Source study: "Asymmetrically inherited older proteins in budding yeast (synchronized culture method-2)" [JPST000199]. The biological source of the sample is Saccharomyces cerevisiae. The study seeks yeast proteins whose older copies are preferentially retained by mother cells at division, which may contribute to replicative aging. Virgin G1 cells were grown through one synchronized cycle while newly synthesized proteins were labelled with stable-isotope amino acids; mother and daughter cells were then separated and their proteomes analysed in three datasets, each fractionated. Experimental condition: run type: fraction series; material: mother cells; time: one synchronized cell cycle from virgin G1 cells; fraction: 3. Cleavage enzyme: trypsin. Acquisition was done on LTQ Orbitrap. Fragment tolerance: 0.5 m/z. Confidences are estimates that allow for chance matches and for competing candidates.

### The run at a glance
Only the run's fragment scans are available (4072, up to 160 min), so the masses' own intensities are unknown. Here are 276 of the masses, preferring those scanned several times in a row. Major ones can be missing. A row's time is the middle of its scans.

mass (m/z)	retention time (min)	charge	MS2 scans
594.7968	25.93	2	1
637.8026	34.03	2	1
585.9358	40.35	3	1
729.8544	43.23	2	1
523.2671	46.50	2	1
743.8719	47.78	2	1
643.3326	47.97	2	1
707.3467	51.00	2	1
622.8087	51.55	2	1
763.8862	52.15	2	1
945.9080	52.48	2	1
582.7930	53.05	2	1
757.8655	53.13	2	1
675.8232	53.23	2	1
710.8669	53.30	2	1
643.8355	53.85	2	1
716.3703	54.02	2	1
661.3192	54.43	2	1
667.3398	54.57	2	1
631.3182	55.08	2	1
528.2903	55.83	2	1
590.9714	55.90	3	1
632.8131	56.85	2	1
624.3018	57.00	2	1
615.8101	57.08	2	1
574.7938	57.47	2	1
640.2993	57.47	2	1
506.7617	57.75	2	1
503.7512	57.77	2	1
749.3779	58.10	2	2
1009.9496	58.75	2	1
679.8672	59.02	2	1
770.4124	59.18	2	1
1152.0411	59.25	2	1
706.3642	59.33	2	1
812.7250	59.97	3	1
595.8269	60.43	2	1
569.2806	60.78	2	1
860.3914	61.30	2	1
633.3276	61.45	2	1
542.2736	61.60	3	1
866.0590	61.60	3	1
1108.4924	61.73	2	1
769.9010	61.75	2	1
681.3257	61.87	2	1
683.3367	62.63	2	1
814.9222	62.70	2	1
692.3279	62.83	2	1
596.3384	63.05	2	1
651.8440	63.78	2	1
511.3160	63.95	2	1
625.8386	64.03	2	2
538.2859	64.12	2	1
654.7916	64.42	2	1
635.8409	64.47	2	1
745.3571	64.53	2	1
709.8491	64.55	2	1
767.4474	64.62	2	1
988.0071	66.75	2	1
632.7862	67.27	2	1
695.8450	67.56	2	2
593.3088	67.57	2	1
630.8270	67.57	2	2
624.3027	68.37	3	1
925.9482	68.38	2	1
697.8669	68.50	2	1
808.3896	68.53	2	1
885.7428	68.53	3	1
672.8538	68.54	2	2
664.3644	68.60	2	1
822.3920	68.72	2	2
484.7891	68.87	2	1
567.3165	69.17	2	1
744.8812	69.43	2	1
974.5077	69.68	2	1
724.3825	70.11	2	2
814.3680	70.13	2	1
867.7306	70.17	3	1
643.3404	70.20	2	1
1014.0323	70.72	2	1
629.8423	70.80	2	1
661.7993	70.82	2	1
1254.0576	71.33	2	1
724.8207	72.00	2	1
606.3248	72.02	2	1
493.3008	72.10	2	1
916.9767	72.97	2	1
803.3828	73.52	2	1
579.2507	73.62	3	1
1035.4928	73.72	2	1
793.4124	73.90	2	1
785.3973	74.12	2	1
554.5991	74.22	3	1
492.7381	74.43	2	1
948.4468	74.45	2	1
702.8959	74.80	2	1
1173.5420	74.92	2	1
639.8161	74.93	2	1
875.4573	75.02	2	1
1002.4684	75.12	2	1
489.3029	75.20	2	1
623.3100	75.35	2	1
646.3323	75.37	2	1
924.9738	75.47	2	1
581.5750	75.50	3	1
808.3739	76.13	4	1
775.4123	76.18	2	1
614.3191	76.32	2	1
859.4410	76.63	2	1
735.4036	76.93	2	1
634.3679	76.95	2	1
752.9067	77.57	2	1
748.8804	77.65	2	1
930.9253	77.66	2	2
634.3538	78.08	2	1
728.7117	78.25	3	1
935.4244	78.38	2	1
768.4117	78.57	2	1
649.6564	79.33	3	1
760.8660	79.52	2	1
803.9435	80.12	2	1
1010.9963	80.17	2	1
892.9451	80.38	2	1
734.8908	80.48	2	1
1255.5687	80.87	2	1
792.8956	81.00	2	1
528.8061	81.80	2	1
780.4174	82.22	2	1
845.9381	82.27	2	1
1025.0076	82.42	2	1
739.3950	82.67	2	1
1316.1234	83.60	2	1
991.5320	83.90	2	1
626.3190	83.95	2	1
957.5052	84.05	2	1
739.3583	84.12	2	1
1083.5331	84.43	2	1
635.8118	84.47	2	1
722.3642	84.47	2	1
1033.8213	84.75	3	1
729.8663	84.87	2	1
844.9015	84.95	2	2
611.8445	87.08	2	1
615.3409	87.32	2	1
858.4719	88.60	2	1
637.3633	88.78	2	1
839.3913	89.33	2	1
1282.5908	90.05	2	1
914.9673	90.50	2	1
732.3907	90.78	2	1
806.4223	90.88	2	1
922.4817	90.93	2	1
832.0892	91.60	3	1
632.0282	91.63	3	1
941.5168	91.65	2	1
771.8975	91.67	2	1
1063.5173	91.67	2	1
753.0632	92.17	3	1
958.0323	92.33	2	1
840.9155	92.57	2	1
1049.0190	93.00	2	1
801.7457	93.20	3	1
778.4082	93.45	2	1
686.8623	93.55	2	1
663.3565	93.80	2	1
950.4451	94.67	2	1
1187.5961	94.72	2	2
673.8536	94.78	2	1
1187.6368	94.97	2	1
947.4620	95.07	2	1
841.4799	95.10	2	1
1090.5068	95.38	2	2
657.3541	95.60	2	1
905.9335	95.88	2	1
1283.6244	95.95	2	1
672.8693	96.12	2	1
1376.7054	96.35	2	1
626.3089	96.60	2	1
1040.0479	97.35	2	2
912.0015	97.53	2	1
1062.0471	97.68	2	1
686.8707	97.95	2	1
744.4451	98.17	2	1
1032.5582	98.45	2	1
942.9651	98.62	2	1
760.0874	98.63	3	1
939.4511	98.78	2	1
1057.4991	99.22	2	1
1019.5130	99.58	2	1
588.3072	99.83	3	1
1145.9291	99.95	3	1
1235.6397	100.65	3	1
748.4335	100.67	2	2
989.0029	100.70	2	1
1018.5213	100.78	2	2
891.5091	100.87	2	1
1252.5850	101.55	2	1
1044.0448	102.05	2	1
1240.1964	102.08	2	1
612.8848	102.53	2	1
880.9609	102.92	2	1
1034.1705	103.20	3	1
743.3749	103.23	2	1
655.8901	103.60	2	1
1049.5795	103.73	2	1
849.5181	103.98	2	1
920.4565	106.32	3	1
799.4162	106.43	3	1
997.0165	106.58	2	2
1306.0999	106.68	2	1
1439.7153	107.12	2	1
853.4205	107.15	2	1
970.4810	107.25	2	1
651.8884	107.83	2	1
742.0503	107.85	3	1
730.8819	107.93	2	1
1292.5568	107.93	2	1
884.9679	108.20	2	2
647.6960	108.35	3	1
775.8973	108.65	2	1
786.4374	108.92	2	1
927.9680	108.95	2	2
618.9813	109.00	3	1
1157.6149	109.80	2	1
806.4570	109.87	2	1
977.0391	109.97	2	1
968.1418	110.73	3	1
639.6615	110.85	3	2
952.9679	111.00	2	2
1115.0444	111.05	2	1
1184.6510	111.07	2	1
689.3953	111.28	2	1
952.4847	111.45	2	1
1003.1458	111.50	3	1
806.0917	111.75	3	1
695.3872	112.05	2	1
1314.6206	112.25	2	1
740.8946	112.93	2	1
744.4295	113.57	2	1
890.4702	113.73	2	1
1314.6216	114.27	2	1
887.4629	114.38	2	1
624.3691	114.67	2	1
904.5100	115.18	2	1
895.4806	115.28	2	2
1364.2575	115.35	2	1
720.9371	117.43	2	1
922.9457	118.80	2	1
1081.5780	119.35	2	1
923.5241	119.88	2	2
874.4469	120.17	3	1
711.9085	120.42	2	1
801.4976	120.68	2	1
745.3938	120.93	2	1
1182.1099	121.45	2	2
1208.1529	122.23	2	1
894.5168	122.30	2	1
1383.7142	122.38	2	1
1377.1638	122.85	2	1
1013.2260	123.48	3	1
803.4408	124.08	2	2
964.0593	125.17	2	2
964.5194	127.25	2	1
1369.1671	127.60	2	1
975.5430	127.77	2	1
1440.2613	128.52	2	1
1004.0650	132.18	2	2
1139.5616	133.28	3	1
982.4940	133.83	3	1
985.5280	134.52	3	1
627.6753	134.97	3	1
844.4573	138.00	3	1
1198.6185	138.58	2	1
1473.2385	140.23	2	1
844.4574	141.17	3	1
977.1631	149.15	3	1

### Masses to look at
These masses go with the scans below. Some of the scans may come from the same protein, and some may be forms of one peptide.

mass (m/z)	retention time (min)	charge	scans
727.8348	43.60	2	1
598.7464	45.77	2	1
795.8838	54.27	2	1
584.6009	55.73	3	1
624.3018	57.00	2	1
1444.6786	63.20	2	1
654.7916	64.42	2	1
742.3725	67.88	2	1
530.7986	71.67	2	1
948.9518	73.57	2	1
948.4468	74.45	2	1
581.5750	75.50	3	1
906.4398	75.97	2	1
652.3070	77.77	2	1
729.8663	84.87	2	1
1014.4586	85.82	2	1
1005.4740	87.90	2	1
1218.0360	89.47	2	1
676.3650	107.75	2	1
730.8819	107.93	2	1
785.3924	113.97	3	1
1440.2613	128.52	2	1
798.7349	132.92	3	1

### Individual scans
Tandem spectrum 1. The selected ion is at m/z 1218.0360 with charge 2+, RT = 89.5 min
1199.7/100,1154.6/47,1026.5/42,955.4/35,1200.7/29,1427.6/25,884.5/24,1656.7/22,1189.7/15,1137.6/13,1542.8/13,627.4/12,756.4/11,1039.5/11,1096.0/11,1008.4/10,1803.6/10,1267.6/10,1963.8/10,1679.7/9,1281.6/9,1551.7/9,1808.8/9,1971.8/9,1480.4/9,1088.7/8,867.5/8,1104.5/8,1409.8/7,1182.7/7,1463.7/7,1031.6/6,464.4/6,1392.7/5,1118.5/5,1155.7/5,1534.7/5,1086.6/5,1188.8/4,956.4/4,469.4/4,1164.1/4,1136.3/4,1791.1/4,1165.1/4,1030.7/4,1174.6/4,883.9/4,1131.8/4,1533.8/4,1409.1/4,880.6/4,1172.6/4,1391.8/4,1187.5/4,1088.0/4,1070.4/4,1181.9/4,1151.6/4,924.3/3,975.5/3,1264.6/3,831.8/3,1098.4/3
Putative peptide: IMINC(+57.02)FNDC(+57.02)IQAAQEYSTEK 0.99
Peak assignments: 627.4: y(5); 756.4: y(6); 884.5: y(7); 955.4: y(8); 1026.5: y(9); 1154.6: y(10); 1267.6: y(11); 1427.6: y(12); 1542.8: y(13); 1656.7: y(14); 1803.6: y(15); 1963.8: y(16); 1039.5: y(17)(2+); 1096.0: y(18)(2+); 1008.4: b(8); 1281.6: b(10); 1551.7: b(13); 1679.7: b(14); 1808.8: b(15); 1971.8: b(16); 867.5: y(7)-NH3; 1137.6: y(10)-NH3; 1151.6: b(9)-NH3; 1264.6: b(10)-NH3; 1463.7: b(12)-NH3; 1533.8: b(13)-H2O; 1534.7: b(13)-NH3; 956.4: y(8) M+1; 1155.7: y(10) M+1

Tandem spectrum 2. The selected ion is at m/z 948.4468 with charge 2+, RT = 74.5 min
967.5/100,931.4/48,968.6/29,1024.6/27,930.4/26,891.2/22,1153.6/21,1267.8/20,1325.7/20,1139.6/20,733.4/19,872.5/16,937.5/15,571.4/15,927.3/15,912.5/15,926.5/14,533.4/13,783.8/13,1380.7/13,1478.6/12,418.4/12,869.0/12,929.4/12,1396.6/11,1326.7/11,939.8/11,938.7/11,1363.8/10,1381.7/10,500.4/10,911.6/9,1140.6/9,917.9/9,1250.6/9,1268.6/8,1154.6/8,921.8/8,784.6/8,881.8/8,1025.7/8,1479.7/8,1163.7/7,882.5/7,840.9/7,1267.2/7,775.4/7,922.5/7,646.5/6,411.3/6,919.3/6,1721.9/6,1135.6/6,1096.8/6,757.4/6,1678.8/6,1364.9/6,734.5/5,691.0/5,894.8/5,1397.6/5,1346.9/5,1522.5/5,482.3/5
Putative peptide: DTLWLNGEPHSIDNER 0.99
Peak assignments: 418.4: y(3); 533.4: y(4); 646.5: y(5); 733.4: y(6); 967.5: y(8); 1096.8: y(9); 1153.6: y(10); 1267.8: y(11); 1380.7: y(12); 691.0: y(12)(2+); 891.2: y(15)(2+); 929.4: b(8); 1163.7: b(10); 1250.6: b(11); 1363.8: b(12); 1478.6: b(13); 1721.9: b(15); 911.6: b(8)-H2O; 912.5: b(8)-NH3; 939.8: p-H2O(2+); 734.5: y(6) M+1; 968.6: y(8) M+1; 1154.6: y(10) M+1; 1268.6: y(11) M+1; 1364.9: b(12) M+1; 1381.7: y(12) M+1; 1479.7: b(13) M+1

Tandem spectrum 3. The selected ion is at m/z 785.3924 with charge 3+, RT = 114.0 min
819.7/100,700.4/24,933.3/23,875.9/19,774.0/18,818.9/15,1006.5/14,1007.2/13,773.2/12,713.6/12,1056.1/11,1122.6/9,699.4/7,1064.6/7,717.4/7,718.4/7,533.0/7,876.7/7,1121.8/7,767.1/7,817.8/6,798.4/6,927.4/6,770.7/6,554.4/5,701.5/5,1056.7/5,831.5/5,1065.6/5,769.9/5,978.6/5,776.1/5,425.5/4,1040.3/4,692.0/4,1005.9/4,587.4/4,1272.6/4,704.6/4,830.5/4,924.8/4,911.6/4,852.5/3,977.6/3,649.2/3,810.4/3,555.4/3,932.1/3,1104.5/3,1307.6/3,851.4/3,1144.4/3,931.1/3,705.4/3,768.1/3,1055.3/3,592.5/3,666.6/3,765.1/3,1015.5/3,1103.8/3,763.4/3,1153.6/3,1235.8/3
Putative peptide: QDVFNIPDEILHEFSTSQTK(+6.02) 0.99
Peak assignments: 592.5: y(10)(2+); 713.6: y(12)(2+); 819.7: y(14)(2+); 875.9: y(15)(2+); 1006.5: y(17)(2+); 1056.1: y(18)(2+); 717.4: b(6); 699.4: b(6)-H2O; 700.4: b(6)-NH3; 933.3: y(16)(2+) or y(8); 701.5: b(6)-NH3 M+1

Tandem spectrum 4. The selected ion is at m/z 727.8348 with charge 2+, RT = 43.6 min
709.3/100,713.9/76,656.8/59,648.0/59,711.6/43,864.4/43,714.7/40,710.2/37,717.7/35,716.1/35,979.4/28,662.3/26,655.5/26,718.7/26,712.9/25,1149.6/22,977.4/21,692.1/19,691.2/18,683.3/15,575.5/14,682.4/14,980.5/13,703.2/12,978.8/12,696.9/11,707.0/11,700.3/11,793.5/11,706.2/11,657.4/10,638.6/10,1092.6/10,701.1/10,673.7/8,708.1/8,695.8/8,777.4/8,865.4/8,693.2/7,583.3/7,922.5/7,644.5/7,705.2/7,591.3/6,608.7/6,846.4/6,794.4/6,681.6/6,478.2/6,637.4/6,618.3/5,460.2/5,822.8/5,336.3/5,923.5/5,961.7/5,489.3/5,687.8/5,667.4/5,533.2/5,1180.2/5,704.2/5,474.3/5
Putative peptide: AAYGDISDEEEKK 0.99
Peak assignments: 533.2: y(4); 662.3: y(5); 777.4: y(6); 864.4: y(7); 977.4: y(8); 489.3: y(8)(2+); 1092.6: y(9); 1149.6: y(10); 575.5: y(10)(2+); 656.8: y(11)(2+); 478.2: b(5); 591.3: b(6); 793.5: b(8); 922.5: b(9); 846.4: y(7)-H2O; 460.2: b(5)-H2O; 794.4: b(8) M+1; 865.4: y(7) M+1; 923.5: b(9) M+1

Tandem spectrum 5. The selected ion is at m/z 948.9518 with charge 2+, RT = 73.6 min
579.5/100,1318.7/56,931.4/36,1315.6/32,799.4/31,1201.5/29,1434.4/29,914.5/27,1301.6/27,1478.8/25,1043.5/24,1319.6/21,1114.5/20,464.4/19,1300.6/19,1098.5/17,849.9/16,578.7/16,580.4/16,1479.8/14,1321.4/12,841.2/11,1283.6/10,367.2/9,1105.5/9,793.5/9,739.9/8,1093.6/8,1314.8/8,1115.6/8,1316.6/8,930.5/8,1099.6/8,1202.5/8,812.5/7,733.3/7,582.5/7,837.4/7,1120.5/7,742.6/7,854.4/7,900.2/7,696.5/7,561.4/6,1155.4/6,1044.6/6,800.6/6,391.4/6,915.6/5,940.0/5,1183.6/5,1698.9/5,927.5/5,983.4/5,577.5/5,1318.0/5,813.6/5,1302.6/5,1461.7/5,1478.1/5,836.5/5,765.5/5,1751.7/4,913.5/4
Putative peptide: VVGYYNSAEDGYPDTLK(+6.02) 0.99
Peak assignments: 367.2: y(3); 579.5: y(5); 742.6: y(6); 799.4: y(7); 914.5: y(8); 1043.5: y(9); 1114.5: y(10); 1201.5: y(11); 1315.6: y(12); 1478.8: y(13); 739.9: y(13)(2+); 1698.9: y(15); 849.9: y(15)(2+); 582.5: b(5); 696.5: b(6); 854.4: b(8); 983.4: b(9); 1098.5: b(10); 1155.4: b(11); 1318.7: b(12); 464.4: y(4)-H2O; 561.4: y(5)-H2O; 1183.6: y(11)-H2O; 1461.7: y(13)-NH3; 812.5: y(14)-H2O(2+); 765.5: b(7)-H2O; 836.5: b(8)-H2O; 837.4: b(8)-NH3; 1300.6: b(12)-H2O; 1301.6: b(12)-NH3; 391.4: a(4); 940.0: p-H2O(2+); 580.4: y(5) M+1; 800.6: y(7) M+1; 915.6: y(8) M+1; 1044.6: y(9) M+1; 1099.6: b(10) M+1; 1115.6: y(10) M+1; 1202.5: y(11) M+1; 1302.6: b(12)-NH3 M+1; 1316.6: y(12) M+1; 1319.6: b(12) M+1; 1479.8: y(13) M+1

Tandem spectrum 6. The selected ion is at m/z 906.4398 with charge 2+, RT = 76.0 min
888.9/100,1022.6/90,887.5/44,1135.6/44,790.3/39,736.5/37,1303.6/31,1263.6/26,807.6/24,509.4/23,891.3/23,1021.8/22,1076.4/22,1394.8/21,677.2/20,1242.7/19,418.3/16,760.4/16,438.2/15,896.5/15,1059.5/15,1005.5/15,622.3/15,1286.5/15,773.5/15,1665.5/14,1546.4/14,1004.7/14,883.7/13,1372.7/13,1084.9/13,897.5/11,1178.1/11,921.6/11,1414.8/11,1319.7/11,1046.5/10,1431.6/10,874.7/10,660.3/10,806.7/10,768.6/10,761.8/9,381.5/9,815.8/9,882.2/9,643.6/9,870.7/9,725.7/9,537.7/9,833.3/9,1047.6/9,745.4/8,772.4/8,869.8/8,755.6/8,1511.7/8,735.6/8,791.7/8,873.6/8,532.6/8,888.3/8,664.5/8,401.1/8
Putative peptide: C(+57.02)EQMQITNANIQDLK(+6.02) 0.99
Peak assignments: 381.5: y(3); 509.4: y(4); 622.3: y(5); 736.5: y(6); 807.6: y(7); 921.6: y(8); 1022.6: y(9); 1135.6: y(10); 1263.6: y(11); 1394.8: y(12); 761.8: y(13)(2+); 418.3: b(3); 677.2: b(5); 790.3: b(6); 891.3: b(7); 1005.5: b(8); 1076.4: b(9); 1303.6: b(11); 1431.6: b(12); 401.1: b(3)-NH3; 660.3: b(5)-NH3; 772.4: b(6)-H2O; 773.5: b(6)-NH3; 873.6: b(7)-H2O; 1059.5: b(9)-NH3; 1286.5: b(11)-NH3

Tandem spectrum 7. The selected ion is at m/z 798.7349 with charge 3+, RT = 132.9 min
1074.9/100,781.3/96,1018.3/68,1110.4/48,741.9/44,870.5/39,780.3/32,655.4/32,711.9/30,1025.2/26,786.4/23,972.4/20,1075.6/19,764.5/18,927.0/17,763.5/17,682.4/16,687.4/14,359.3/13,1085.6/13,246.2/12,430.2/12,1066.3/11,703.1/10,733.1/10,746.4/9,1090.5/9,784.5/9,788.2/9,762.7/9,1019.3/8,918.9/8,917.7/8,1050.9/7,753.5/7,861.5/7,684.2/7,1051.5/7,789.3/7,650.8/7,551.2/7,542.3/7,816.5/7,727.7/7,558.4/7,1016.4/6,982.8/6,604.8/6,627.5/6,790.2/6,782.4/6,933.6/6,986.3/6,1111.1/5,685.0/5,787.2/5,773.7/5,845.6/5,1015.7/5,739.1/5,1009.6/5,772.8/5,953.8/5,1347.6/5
Putative peptide: VDMPVIFGLLTC(+57.02)MTEEQALAR 0.99
Peak assignments: 246.2: y(2); 359.3: y(3); 430.2: y(4); 558.4: y(5); 687.4: y(6); 816.5: y(7); 604.8: y(10)(2+); 711.9: y(12)(2+); 870.5: y(15)(2+); 927.0: y(16)(2+); 1025.2: y(18)(2+); 1090.5: y(19)(2+); 542.3: b(5); 1085.6: b(10); 918.9: b(16)(2+); 1018.3: b(18)(2+); 1074.9: b(19)(2+); 1110.4: b(20)(2+); 861.5: y(15)-H2O(2+); 784.5: b(7)-H2O; 845.6: b(15)-H2O(2+); 1009.6: b(18)-H2O(2+); 1066.3: b(19)-H2O(2+); 655.4: b(6) or y(11)(2+); 781.3: b(14)-H2O(2+) or b(14)-NH3(2+)

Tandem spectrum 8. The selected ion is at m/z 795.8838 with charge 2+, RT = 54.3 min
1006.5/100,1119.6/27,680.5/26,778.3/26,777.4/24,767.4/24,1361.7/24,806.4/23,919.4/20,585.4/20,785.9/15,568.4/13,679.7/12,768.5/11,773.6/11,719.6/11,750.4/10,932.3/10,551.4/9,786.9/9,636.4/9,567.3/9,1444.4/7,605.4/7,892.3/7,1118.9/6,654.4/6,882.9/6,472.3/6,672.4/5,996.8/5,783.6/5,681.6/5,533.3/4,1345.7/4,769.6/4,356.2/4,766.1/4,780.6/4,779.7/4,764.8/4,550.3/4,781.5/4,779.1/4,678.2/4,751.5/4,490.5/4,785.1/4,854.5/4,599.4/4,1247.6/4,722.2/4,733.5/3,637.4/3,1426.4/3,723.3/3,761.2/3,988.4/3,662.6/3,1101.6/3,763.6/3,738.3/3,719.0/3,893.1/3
Putative peptide: TQNQISISNDDEVK 0.99
Peak assignments: 605.4: y(5); 719.6: y(6); 806.4: y(7); 919.4: y(8); 1006.5: y(9); 1119.6: y(10); 1247.6: y(11); 1361.7: y(12); 585.4: b(5); 672.4: b(6); 1345.7: b(12); 988.4: y(9)-H2O; 551.4: y(10)-H2O(2+); 567.3: b(5)-H2O; 568.4: b(5)-NH3; 654.4: b(6)-H2O; 767.4: b(7)-H2O; 854.5: b(8)-H2O

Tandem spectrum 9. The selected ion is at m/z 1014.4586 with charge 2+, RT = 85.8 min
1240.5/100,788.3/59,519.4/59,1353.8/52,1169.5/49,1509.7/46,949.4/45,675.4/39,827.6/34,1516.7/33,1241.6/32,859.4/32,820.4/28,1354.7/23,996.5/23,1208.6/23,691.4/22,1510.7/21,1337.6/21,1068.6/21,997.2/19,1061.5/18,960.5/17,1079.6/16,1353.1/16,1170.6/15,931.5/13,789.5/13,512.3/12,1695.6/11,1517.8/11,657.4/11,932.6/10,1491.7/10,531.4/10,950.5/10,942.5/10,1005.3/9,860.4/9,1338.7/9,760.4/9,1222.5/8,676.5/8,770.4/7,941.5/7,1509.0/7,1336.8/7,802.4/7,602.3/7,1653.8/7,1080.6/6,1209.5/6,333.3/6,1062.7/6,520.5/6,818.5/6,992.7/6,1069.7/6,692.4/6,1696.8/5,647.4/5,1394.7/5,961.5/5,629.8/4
Putative peptide: MGADHYIATLEEGDWGEK(+6.02) 0.90
Peak assignments: 1068.6: y(9); 1169.5: y(10); 1240.5: y(11); 1353.8: y(12); 1516.7: y(13); 1653.8: y(14); 827.6: y(14)(2+); 949.4: y(17)(2+); 512.3: b(5); 675.4: b(6); 788.3: b(7); 859.4: b(8); 960.5: b(9); 1222.5: y(11)-H2O; 1336.8: y(12)-NH3; 818.5: y(14)-H2O(2+); 657.4: b(6)-H2O; 770.4: b(7)-H2O; 942.5: b(9)-H2O; 647.4: a(6); 760.4: a(7); 1005.3: p-H2O(2+); 676.5: b(6) M+1; 789.5: b(7) M+1; 860.4: b(8) M+1; 961.5: b(9) M+1; 1069.7: y(9) M+1; 1170.6: y(10) M+1; 1241.6: y(11) M+1; 1354.7: y(12) M+1; 1517.8: y(13) M+1

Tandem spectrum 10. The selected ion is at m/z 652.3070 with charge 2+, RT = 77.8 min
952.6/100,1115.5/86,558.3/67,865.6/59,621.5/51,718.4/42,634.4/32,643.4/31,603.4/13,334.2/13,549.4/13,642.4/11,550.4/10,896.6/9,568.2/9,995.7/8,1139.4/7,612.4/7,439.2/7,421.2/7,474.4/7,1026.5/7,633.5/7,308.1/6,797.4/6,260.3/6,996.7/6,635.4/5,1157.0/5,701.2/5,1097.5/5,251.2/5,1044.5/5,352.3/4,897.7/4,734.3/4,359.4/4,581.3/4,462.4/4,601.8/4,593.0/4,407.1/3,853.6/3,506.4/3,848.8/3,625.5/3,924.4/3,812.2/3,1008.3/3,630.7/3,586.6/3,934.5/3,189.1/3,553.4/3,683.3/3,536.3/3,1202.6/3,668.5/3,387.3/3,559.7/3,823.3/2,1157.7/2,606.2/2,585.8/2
Putative peptide: TSYSFDEDVLK 0.99
Peak assignments: 260.3: y(2); 359.4: y(3); 474.4: y(4); 603.4: y(5); 718.4: y(6); 865.6: y(7); 952.6: y(8); 1115.5: y(9); 558.3: y(9)(2+); 1202.6: y(10); 189.1: b(2); 352.3: b(3); 439.2: b(4); 1044.5: b(9); 1157.7: b(10); 934.5: y(8)-H2O; 549.4: y(9)-H2O(2+); 334.2: b(3)-H2O; 421.2: b(4)-H2O; 568.2: b(5)-H2O; 683.3: b(6)-H2O; 1026.5: b(9)-H2O; 643.4: p-H2O(2+)

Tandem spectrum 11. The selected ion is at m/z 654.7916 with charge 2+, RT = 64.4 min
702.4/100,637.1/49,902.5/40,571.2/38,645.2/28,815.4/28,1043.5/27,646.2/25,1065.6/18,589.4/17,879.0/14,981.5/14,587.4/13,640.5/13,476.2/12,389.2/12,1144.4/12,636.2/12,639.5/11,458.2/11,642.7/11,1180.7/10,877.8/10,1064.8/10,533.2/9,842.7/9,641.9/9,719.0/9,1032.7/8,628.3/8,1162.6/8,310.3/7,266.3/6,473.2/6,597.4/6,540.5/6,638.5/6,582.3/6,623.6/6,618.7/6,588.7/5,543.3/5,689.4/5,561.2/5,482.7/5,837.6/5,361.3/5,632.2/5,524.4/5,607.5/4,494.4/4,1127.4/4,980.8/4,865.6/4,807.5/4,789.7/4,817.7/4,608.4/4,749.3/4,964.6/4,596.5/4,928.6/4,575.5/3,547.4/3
Putative peptide: ENYSIDNYYK 0.99
Peak assignments: 310.3: y(2); 473.2: y(3); 587.4: y(4); 702.4: y(5); 815.4: y(6); 902.5: y(7); 1065.6: y(8); 533.2: y(8)(2+); 607.5: b(5); 389.2: b(3)-H2O; 476.2: b(4)-H2O; 589.4: b(5)-H2O; 981.5: b(8)-H2O; 1162.6: b(9) or y(9)-NH3

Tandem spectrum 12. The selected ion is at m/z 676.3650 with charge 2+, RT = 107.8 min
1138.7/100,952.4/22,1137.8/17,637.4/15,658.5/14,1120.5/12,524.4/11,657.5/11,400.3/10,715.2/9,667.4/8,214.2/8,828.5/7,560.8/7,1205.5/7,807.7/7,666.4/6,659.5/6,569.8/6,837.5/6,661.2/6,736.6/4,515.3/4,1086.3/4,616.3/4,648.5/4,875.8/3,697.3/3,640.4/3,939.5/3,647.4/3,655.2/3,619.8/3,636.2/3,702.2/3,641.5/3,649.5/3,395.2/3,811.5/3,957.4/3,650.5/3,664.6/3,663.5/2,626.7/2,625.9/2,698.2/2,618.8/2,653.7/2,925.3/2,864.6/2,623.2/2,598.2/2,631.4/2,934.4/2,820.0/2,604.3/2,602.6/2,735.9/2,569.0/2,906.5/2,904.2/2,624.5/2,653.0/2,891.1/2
Putative peptide: NVWDTVIEELK(+6.02) 0.99
Peak assignments: 395.2: y(3); 524.4: y(4); 637.4: y(5); 736.6: y(6); 837.5: y(7); 952.4: y(8); 1138.7: y(9); 569.8: y(9)(2+); 214.2: b(2); 400.3: b(3); 515.3: b(4); 616.3: b(5); 715.2: b(6); 828.5: b(7); 957.4: b(8); 1120.5: y(9)-H2O; 697.3: b(6)-H2O; 811.5: b(7)-NH3; 939.5: b(8)-H2O; 667.4: p-H2O(2+)

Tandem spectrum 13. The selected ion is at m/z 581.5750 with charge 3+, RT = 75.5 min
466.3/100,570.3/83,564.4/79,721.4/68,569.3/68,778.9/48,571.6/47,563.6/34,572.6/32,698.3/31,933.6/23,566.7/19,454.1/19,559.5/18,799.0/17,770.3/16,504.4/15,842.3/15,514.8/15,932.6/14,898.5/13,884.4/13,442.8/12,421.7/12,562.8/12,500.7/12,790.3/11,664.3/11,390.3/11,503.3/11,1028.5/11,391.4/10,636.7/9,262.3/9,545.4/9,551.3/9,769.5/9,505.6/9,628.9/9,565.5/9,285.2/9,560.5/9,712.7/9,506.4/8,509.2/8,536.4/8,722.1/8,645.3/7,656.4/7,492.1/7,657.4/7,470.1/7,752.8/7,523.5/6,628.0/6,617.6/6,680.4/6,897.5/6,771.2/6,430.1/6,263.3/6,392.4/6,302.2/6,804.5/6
Putative peptide: WDNAKEDWEDFC(+57.02)K 0.99
Peak assignments: 454.1: y(3); 569.3: y(4); 698.3: y(5); 884.4: y(6); 442.8: y(6)(2+); 500.7: y(7)(2+); 628.9: y(9)(2+); 664.3: y(10)(2+); 721.4: y(11)(2+); 778.9: y(12)(2+); 302.2: b(2); 430.1: b(7)(2+); 523.5: b(8)(2+); 645.3: b(10)(2+); 799.0: b(12)(2+); 551.3: y(4)-H2O; 680.4: y(5)-H2O; 470.1: b(4)-NH3

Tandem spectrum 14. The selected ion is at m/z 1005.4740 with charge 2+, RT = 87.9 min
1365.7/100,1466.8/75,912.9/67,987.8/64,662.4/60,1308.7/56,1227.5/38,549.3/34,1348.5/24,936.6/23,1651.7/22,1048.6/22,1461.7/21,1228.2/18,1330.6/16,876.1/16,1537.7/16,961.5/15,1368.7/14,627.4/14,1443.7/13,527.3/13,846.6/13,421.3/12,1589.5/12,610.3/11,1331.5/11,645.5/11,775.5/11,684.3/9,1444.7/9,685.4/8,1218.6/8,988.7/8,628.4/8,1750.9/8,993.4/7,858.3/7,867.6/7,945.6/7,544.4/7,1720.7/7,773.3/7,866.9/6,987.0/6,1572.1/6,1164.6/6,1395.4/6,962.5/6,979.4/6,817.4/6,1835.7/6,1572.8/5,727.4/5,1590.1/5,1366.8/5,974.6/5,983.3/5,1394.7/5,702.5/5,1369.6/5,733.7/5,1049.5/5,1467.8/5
Putative peptide: C(+57.02)VVNATGPYSDAILQMDR 0.99
Peak assignments: 421.3: y(3); 549.3: y(4); 662.4: y(5); 775.5: y(6); 846.6: y(7); 961.5: y(8); 1048.6: y(9); 1308.7: y(11); 1365.7: y(12); 1466.8: y(13); 1537.7: y(14); 1651.7: y(15); 1750.9: y(16); 876.1: y(16)(2+); 544.4: b(5); 645.5: b(6); 702.5: b(7); 1164.6: b(11); 1348.5: b(13); 1461.7: b(14); 1720.7: b(16); 1835.7: b(17); 866.9: y(16)-H2O(2+); 527.3: b(5)-NH3; 627.4: b(6)-H2O; 684.3: b(7)-H2O; 945.6: b(9)-NH3; 1218.6: b(12)-NH3; 1330.6: b(13)-H2O; 1443.7: b(14)-H2O; 1572.8: b(15)-NH3; 1331.5: b(13)-H2O M+1; 1366.8: y(12) M+1; 1467.8: y(13) M+1

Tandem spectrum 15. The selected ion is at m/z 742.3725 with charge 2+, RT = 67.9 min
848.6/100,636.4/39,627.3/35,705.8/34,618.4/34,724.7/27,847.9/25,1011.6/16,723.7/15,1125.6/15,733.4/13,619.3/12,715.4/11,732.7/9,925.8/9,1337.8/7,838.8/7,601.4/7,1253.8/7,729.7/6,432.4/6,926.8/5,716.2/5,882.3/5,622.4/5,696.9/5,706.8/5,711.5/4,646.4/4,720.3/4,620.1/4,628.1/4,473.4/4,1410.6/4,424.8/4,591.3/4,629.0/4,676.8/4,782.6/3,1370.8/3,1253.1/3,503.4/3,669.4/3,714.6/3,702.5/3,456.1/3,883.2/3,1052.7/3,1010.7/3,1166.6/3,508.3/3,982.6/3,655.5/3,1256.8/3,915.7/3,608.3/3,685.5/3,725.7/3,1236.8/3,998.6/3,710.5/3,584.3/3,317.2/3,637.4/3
Putative peptide: TEQNYPELADAVK(+6.02) 0.99
Peak assignments: 622.4: y(6); 848.6: y(8); 424.8: y(8)(2+); 1011.6: y(9); 1125.6: y(10); 1253.8: y(11); 627.3: y(11)(2+); 473.4: b(4); 636.4: b(5); 1236.8: y(11)-NH3; 715.4: b(6)-H2O; 608.3: a(5); 618.4: b(5)-H2O or y(11)-H2O(2+); 637.4: b(5) M+1; 716.2: b(6)-H2O M+1

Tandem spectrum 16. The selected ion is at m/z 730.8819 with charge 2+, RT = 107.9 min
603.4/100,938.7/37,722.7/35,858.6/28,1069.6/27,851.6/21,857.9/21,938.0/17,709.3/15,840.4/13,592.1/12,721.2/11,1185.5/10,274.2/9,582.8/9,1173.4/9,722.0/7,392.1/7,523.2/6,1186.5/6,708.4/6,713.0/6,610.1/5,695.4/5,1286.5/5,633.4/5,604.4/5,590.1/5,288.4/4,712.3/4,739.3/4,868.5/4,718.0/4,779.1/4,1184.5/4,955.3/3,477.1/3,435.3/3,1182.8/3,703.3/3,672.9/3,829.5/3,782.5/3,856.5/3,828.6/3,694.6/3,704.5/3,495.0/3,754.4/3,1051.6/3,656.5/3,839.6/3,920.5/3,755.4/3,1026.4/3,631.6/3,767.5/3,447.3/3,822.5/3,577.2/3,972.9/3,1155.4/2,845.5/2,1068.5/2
Putative peptide: YDIMSELPAFIR(+6.02) 0.80
Peak assignments: 851.6: y(7); 938.7: y(8); 1069.6: y(9); 392.1: b(3); 523.2: b(4); 610.1: b(5); 739.3: b(6); 920.5: y(8)-H2O; 1051.6: y(9)-H2O; 582.8: y(10)-H2O(2+); 721.2: b(6)-H2O; 592.1: b(5)-H2O or y(10)(2+)

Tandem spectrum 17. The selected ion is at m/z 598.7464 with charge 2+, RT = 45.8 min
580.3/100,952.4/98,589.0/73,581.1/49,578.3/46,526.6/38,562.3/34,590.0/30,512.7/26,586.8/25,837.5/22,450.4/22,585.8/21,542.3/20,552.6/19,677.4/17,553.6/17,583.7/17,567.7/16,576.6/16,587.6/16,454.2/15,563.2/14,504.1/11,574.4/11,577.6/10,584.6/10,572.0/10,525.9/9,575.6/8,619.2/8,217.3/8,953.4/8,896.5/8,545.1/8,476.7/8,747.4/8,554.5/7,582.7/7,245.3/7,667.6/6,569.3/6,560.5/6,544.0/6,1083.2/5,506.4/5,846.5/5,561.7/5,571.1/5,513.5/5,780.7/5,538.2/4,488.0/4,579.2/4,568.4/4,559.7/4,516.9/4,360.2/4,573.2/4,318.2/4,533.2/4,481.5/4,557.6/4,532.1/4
Putative peptide: IMDC(+57.02)VQC(+57.02)DR 0.99
Peak assignments: 450.4: y(3); 578.3: y(4); 677.4: y(5); 837.5: y(6); 952.4: y(7); 476.7: y(7)(2+); 542.3: y(8)(2+); 245.3: b(2); 360.2: b(3); 619.2: b(5); 747.4: b(6); 217.3: a(2); 579.2: y(4) M+1; 953.4: y(7) M+1

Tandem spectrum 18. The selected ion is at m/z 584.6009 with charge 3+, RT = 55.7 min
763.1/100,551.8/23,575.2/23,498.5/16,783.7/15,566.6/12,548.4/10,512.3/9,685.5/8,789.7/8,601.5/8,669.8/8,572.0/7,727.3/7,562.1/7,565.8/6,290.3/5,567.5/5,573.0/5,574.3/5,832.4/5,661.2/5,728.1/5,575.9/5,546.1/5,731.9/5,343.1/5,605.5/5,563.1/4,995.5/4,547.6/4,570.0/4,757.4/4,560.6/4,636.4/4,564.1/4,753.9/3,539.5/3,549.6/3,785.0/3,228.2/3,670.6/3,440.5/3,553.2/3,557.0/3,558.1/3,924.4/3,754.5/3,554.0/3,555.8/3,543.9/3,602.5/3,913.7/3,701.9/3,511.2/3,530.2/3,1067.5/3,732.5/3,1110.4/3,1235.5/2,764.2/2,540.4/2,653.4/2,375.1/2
Putative peptide: VKADEVDYFHEEDR 0.99
Peak assignments: 290.3: y(2); 548.4: y(4); 685.5: y(5); 832.4: y(6); 995.5: y(7); 498.5: y(7)(2+); 555.8: y(8)(2+); 605.5: y(9)(2+); 763.1: y(12)(2+); 551.8: y(13)(3+); 228.2: b(2); 757.4: b(7); 1067.5: b(9); 789.7: b(13)(2+); 549.6: y(4) M+1

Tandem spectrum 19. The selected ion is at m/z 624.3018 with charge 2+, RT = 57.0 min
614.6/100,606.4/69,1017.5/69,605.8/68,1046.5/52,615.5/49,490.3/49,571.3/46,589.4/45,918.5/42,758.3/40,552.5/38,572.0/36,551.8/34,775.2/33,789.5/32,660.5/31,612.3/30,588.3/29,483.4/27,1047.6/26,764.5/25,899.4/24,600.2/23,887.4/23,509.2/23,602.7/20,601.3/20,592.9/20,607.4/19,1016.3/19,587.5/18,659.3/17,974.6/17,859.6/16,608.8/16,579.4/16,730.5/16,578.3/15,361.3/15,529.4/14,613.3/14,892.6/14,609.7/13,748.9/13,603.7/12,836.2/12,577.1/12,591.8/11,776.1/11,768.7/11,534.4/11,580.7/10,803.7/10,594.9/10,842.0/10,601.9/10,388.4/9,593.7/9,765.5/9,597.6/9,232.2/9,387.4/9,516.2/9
Putative peptide: VMVEEAVEEGR 0.99
Peak assignments: 232.2: y(2); 361.3: y(3); 490.3: y(4); 589.4: y(5); 660.5: y(6); 789.5: y(7); 918.5: y(8); 1017.5: y(9); 509.2: y(9)(2+); 588.3: b(5); 659.3: b(6); 758.3: b(7); 887.4: b(8); 1016.3: b(9)

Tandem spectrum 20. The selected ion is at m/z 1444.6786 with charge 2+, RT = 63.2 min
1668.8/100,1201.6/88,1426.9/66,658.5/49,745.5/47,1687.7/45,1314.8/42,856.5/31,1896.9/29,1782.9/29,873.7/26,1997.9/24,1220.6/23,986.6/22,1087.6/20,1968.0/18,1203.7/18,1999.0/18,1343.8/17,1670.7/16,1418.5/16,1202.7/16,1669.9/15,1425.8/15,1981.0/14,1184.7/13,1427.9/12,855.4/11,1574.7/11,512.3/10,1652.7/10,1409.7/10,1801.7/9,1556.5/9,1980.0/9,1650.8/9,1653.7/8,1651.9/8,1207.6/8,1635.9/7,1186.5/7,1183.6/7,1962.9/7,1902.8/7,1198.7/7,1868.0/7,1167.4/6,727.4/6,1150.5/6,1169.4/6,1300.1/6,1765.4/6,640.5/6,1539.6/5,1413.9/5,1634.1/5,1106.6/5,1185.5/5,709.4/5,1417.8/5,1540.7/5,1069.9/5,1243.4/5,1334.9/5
Putative peptide: TTSNANSSGTANNPQEINTIQSPGIEDK 0.99
Peak assignments: 658.5: y(6); 745.5: y(7); 873.7: y(8); 986.6: y(9); 1087.6: y(10); 1201.6: y(11); 1314.8: y(12); 1668.8: y(15); 1782.9: y(16); 1896.9: y(17); 1968.0: y(18); 1150.5: y(22)(2+); 1207.6: y(23)(2+); 1243.4: y(24)(2+); 1300.1: y(25)(2+); 1343.8: y(26)(2+); 1106.6: b(12); 1220.6: b(13); 1574.7: b(16); 1687.7: b(17); 1801.7: b(18); 1902.8: b(19); 640.5: y(6)-H2O; 727.4: y(7)-H2O; 856.5: y(8)-NH3; 1183.6: y(11)-H2O; 1184.7: y(11)-NH3; 1425.8: y(13)-H2O; 1650.8: y(15)-H2O; 1198.7: y(23)-H2O(2+); 1997.9: b(20)-H2O; 1185.5: y(11)-NH3 M+1; 1202.7: y(11) M+1; 1651.9: y(15)-H2O M+1; 1669.9: y(15) M+1

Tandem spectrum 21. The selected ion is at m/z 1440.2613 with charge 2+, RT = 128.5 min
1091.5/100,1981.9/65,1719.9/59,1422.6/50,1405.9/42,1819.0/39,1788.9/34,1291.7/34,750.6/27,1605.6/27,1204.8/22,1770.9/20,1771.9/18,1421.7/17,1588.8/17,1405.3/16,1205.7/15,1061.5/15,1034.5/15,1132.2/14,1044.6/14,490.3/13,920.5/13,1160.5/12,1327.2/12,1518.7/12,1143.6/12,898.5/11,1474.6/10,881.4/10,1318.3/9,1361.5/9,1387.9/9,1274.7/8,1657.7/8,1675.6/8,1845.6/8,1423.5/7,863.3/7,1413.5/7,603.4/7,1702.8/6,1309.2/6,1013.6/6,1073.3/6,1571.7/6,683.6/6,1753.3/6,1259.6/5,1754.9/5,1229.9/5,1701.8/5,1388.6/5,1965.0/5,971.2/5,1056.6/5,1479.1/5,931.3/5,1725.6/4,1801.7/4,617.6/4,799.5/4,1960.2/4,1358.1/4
Putative peptide: ILNEFPLAYVNSINSIGNGLFIDVEK 0.99
Peak assignments: 490.3: y(4); 603.4: y(5); 750.6: y(6); 863.3: y(7); 920.5: y(8); 1034.5: y(9); 1091.5: y(10); 1204.8: y(11); 1291.7: y(12); 1405.9: y(13); 1518.7: y(14); 1605.6: y(15); 1719.9: y(16); 1819.0: y(17); 1981.9: y(18); 1132.2: y(21)(2+); 1327.2: y(24)(2+); 898.5: b(8); 1061.5: b(9); 1160.5: b(10); 1274.7: b(11); 1361.5: b(12); 1474.6: b(13); 1588.8: b(14); 1675.6: b(15); 1788.9: b(16); 1960.2: b(18); 1388.6: y(13)-NH3; 1701.8: y(16)-H2O; 1702.8: y(16)-NH3; 1965.0: y(18)-NH3; 1318.3: y(24)-H2O(2+); 881.4: b(8)-NH3; 1044.6: b(9)-NH3; 1143.6: b(10)-NH3; 1571.7: b(14)-NH3; 1657.7: b(15)-H2O; 1770.9: b(16)-H2O; 799.5: a(7); 1205.7: y(11) M+1

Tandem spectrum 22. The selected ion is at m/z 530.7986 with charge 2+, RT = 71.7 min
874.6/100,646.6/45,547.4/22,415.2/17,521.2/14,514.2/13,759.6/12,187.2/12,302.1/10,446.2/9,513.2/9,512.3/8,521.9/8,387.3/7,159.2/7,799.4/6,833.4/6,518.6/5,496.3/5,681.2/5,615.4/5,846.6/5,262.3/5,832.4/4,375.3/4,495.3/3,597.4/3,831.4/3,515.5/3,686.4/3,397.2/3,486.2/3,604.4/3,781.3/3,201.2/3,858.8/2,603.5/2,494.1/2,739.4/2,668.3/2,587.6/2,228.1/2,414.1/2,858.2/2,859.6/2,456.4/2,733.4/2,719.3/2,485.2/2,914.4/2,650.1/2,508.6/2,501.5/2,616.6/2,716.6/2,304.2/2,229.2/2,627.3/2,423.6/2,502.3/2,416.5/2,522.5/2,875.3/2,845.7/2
Putative peptide: SVDIVTAIDK 0.99
Peak assignments: 262.3: y(2); 375.3: y(3); 446.2: y(4); 547.4: y(5); 646.6: y(6); 759.6: y(7); 874.6: y(8); 187.2: b(2); 302.1: b(3); 415.2: b(4); 514.2: b(5); 615.4: b(6); 686.4: b(7); 799.4: b(8); 397.2: b(4)-H2O; 496.3: b(5)-H2O; 597.4: b(6)-H2O; 159.2: a(2); 387.3: a(4); 521.9: p-H2O(2+); 616.6: b(6) M+1

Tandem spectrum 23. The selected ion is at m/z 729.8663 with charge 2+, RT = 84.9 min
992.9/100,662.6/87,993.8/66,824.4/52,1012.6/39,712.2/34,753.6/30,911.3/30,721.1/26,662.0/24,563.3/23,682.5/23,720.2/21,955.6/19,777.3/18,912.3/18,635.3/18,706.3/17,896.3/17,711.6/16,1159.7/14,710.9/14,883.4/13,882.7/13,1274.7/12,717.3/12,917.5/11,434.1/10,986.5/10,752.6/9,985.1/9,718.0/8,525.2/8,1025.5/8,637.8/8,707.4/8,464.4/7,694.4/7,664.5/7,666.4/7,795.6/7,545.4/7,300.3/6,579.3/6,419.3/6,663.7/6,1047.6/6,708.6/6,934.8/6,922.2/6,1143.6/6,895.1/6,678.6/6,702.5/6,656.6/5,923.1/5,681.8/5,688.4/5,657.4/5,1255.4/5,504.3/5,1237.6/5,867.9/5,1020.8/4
Putative peptide: IADFGMAALETEGK(+6.02) 0.99
Peak assignments: 682.5: y(6); 753.6: y(7); 824.4: y(8); 955.6: y(9); 1012.6: y(10); 1159.7: y(11); 1274.7: y(12); 300.3: b(3); 504.3: b(5); 635.3: b(6); 706.3: b(7); 777.3: b(8); 688.4: b(7)-H2O; 419.3: a(4); 721.1: p-H2O(2+); 707.4: b(7) M+1

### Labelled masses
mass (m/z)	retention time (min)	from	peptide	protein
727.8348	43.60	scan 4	AAYGDISDEEEKK	ISW1
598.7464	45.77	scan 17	IMDC(+57.02)VQC(+57.02)DR	ERO1
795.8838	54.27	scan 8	TQNQISISNDDEVK	NUP170
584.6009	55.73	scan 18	VKADEVDYFHEEDR	BCP1
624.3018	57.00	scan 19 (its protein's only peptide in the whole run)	VMVEEAVEEGR	MIL1 (rests on one peptide)
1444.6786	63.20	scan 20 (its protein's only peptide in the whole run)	TTSNANSSGTANNPQEINTIQSPGIEDK	AKL1 (rests on one peptide)
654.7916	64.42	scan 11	ENYSIDNYYK	ISW1
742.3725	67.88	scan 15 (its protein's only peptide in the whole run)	TEQNYPELADAVK(+6.02)	GDA1 (rests on one peptide)
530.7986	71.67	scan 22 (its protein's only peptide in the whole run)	SVDIVTAIDK	INM1 (rests on one peptide)
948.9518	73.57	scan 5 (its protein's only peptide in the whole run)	VVGYYNSAEDGYPDTLK(+6.02)	NAT3 (rests on one peptide)
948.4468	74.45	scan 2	DTLWLNGEPHSIDNER	MVD1
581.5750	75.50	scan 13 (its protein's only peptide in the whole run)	WDNAKEDWEDFC(+57.02)K	ALE1 (rests on one peptide)
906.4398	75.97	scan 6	C(+57.02)EQMQITNANIQDLK(+6.02)	NUP159
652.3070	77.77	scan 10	TSYSFDEDVLK	TKL2
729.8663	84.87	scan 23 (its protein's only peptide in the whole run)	IADFGMAALETEGK(+6.02)	GIN4 (rests on one peptide)
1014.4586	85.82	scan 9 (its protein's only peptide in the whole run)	MGADHYIATLEEGDWGEK(+6.02)	ADH6 (rests on one peptide)
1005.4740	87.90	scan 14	C(+57.02)VVNATGPYSDAILQMDR	GUT2
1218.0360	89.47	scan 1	IMINC(+57.02)FNDC(+57.02)IQAAQEYSTEK	GDH3
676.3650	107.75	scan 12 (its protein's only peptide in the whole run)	NVWDTVIEELK(+6.02)	SYP1 (rests on one peptide)
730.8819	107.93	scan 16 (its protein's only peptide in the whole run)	YDIMSELPAFIR(+6.02) (uncertain)	YLR225C, if the peptide is right (rests on one peptide)
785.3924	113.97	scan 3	QDVFNIPDEILHEFSTSQTK(+6.02)	NUP170
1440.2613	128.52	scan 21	ILNEFPLAYVNSINSIGNGLFIDVEK	URA1
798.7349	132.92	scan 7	VDMPVIFGLLTC(+57.02)MTEEQALAR	RIB4

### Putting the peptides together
- Scans 3 and 8: 2 peptides of Nucleoporin NUP170 (NUP170, P38181). These scans cover residues 151-170 and 1127-1140 of its 1502 residues.
- Scans 4 and 11: 2 peptides of ISWI chromatin-remodeling complex ATPase ISW1 (ISW1, P38144). These scans cover residues 773-782 and 840-852 of its 1129 residues.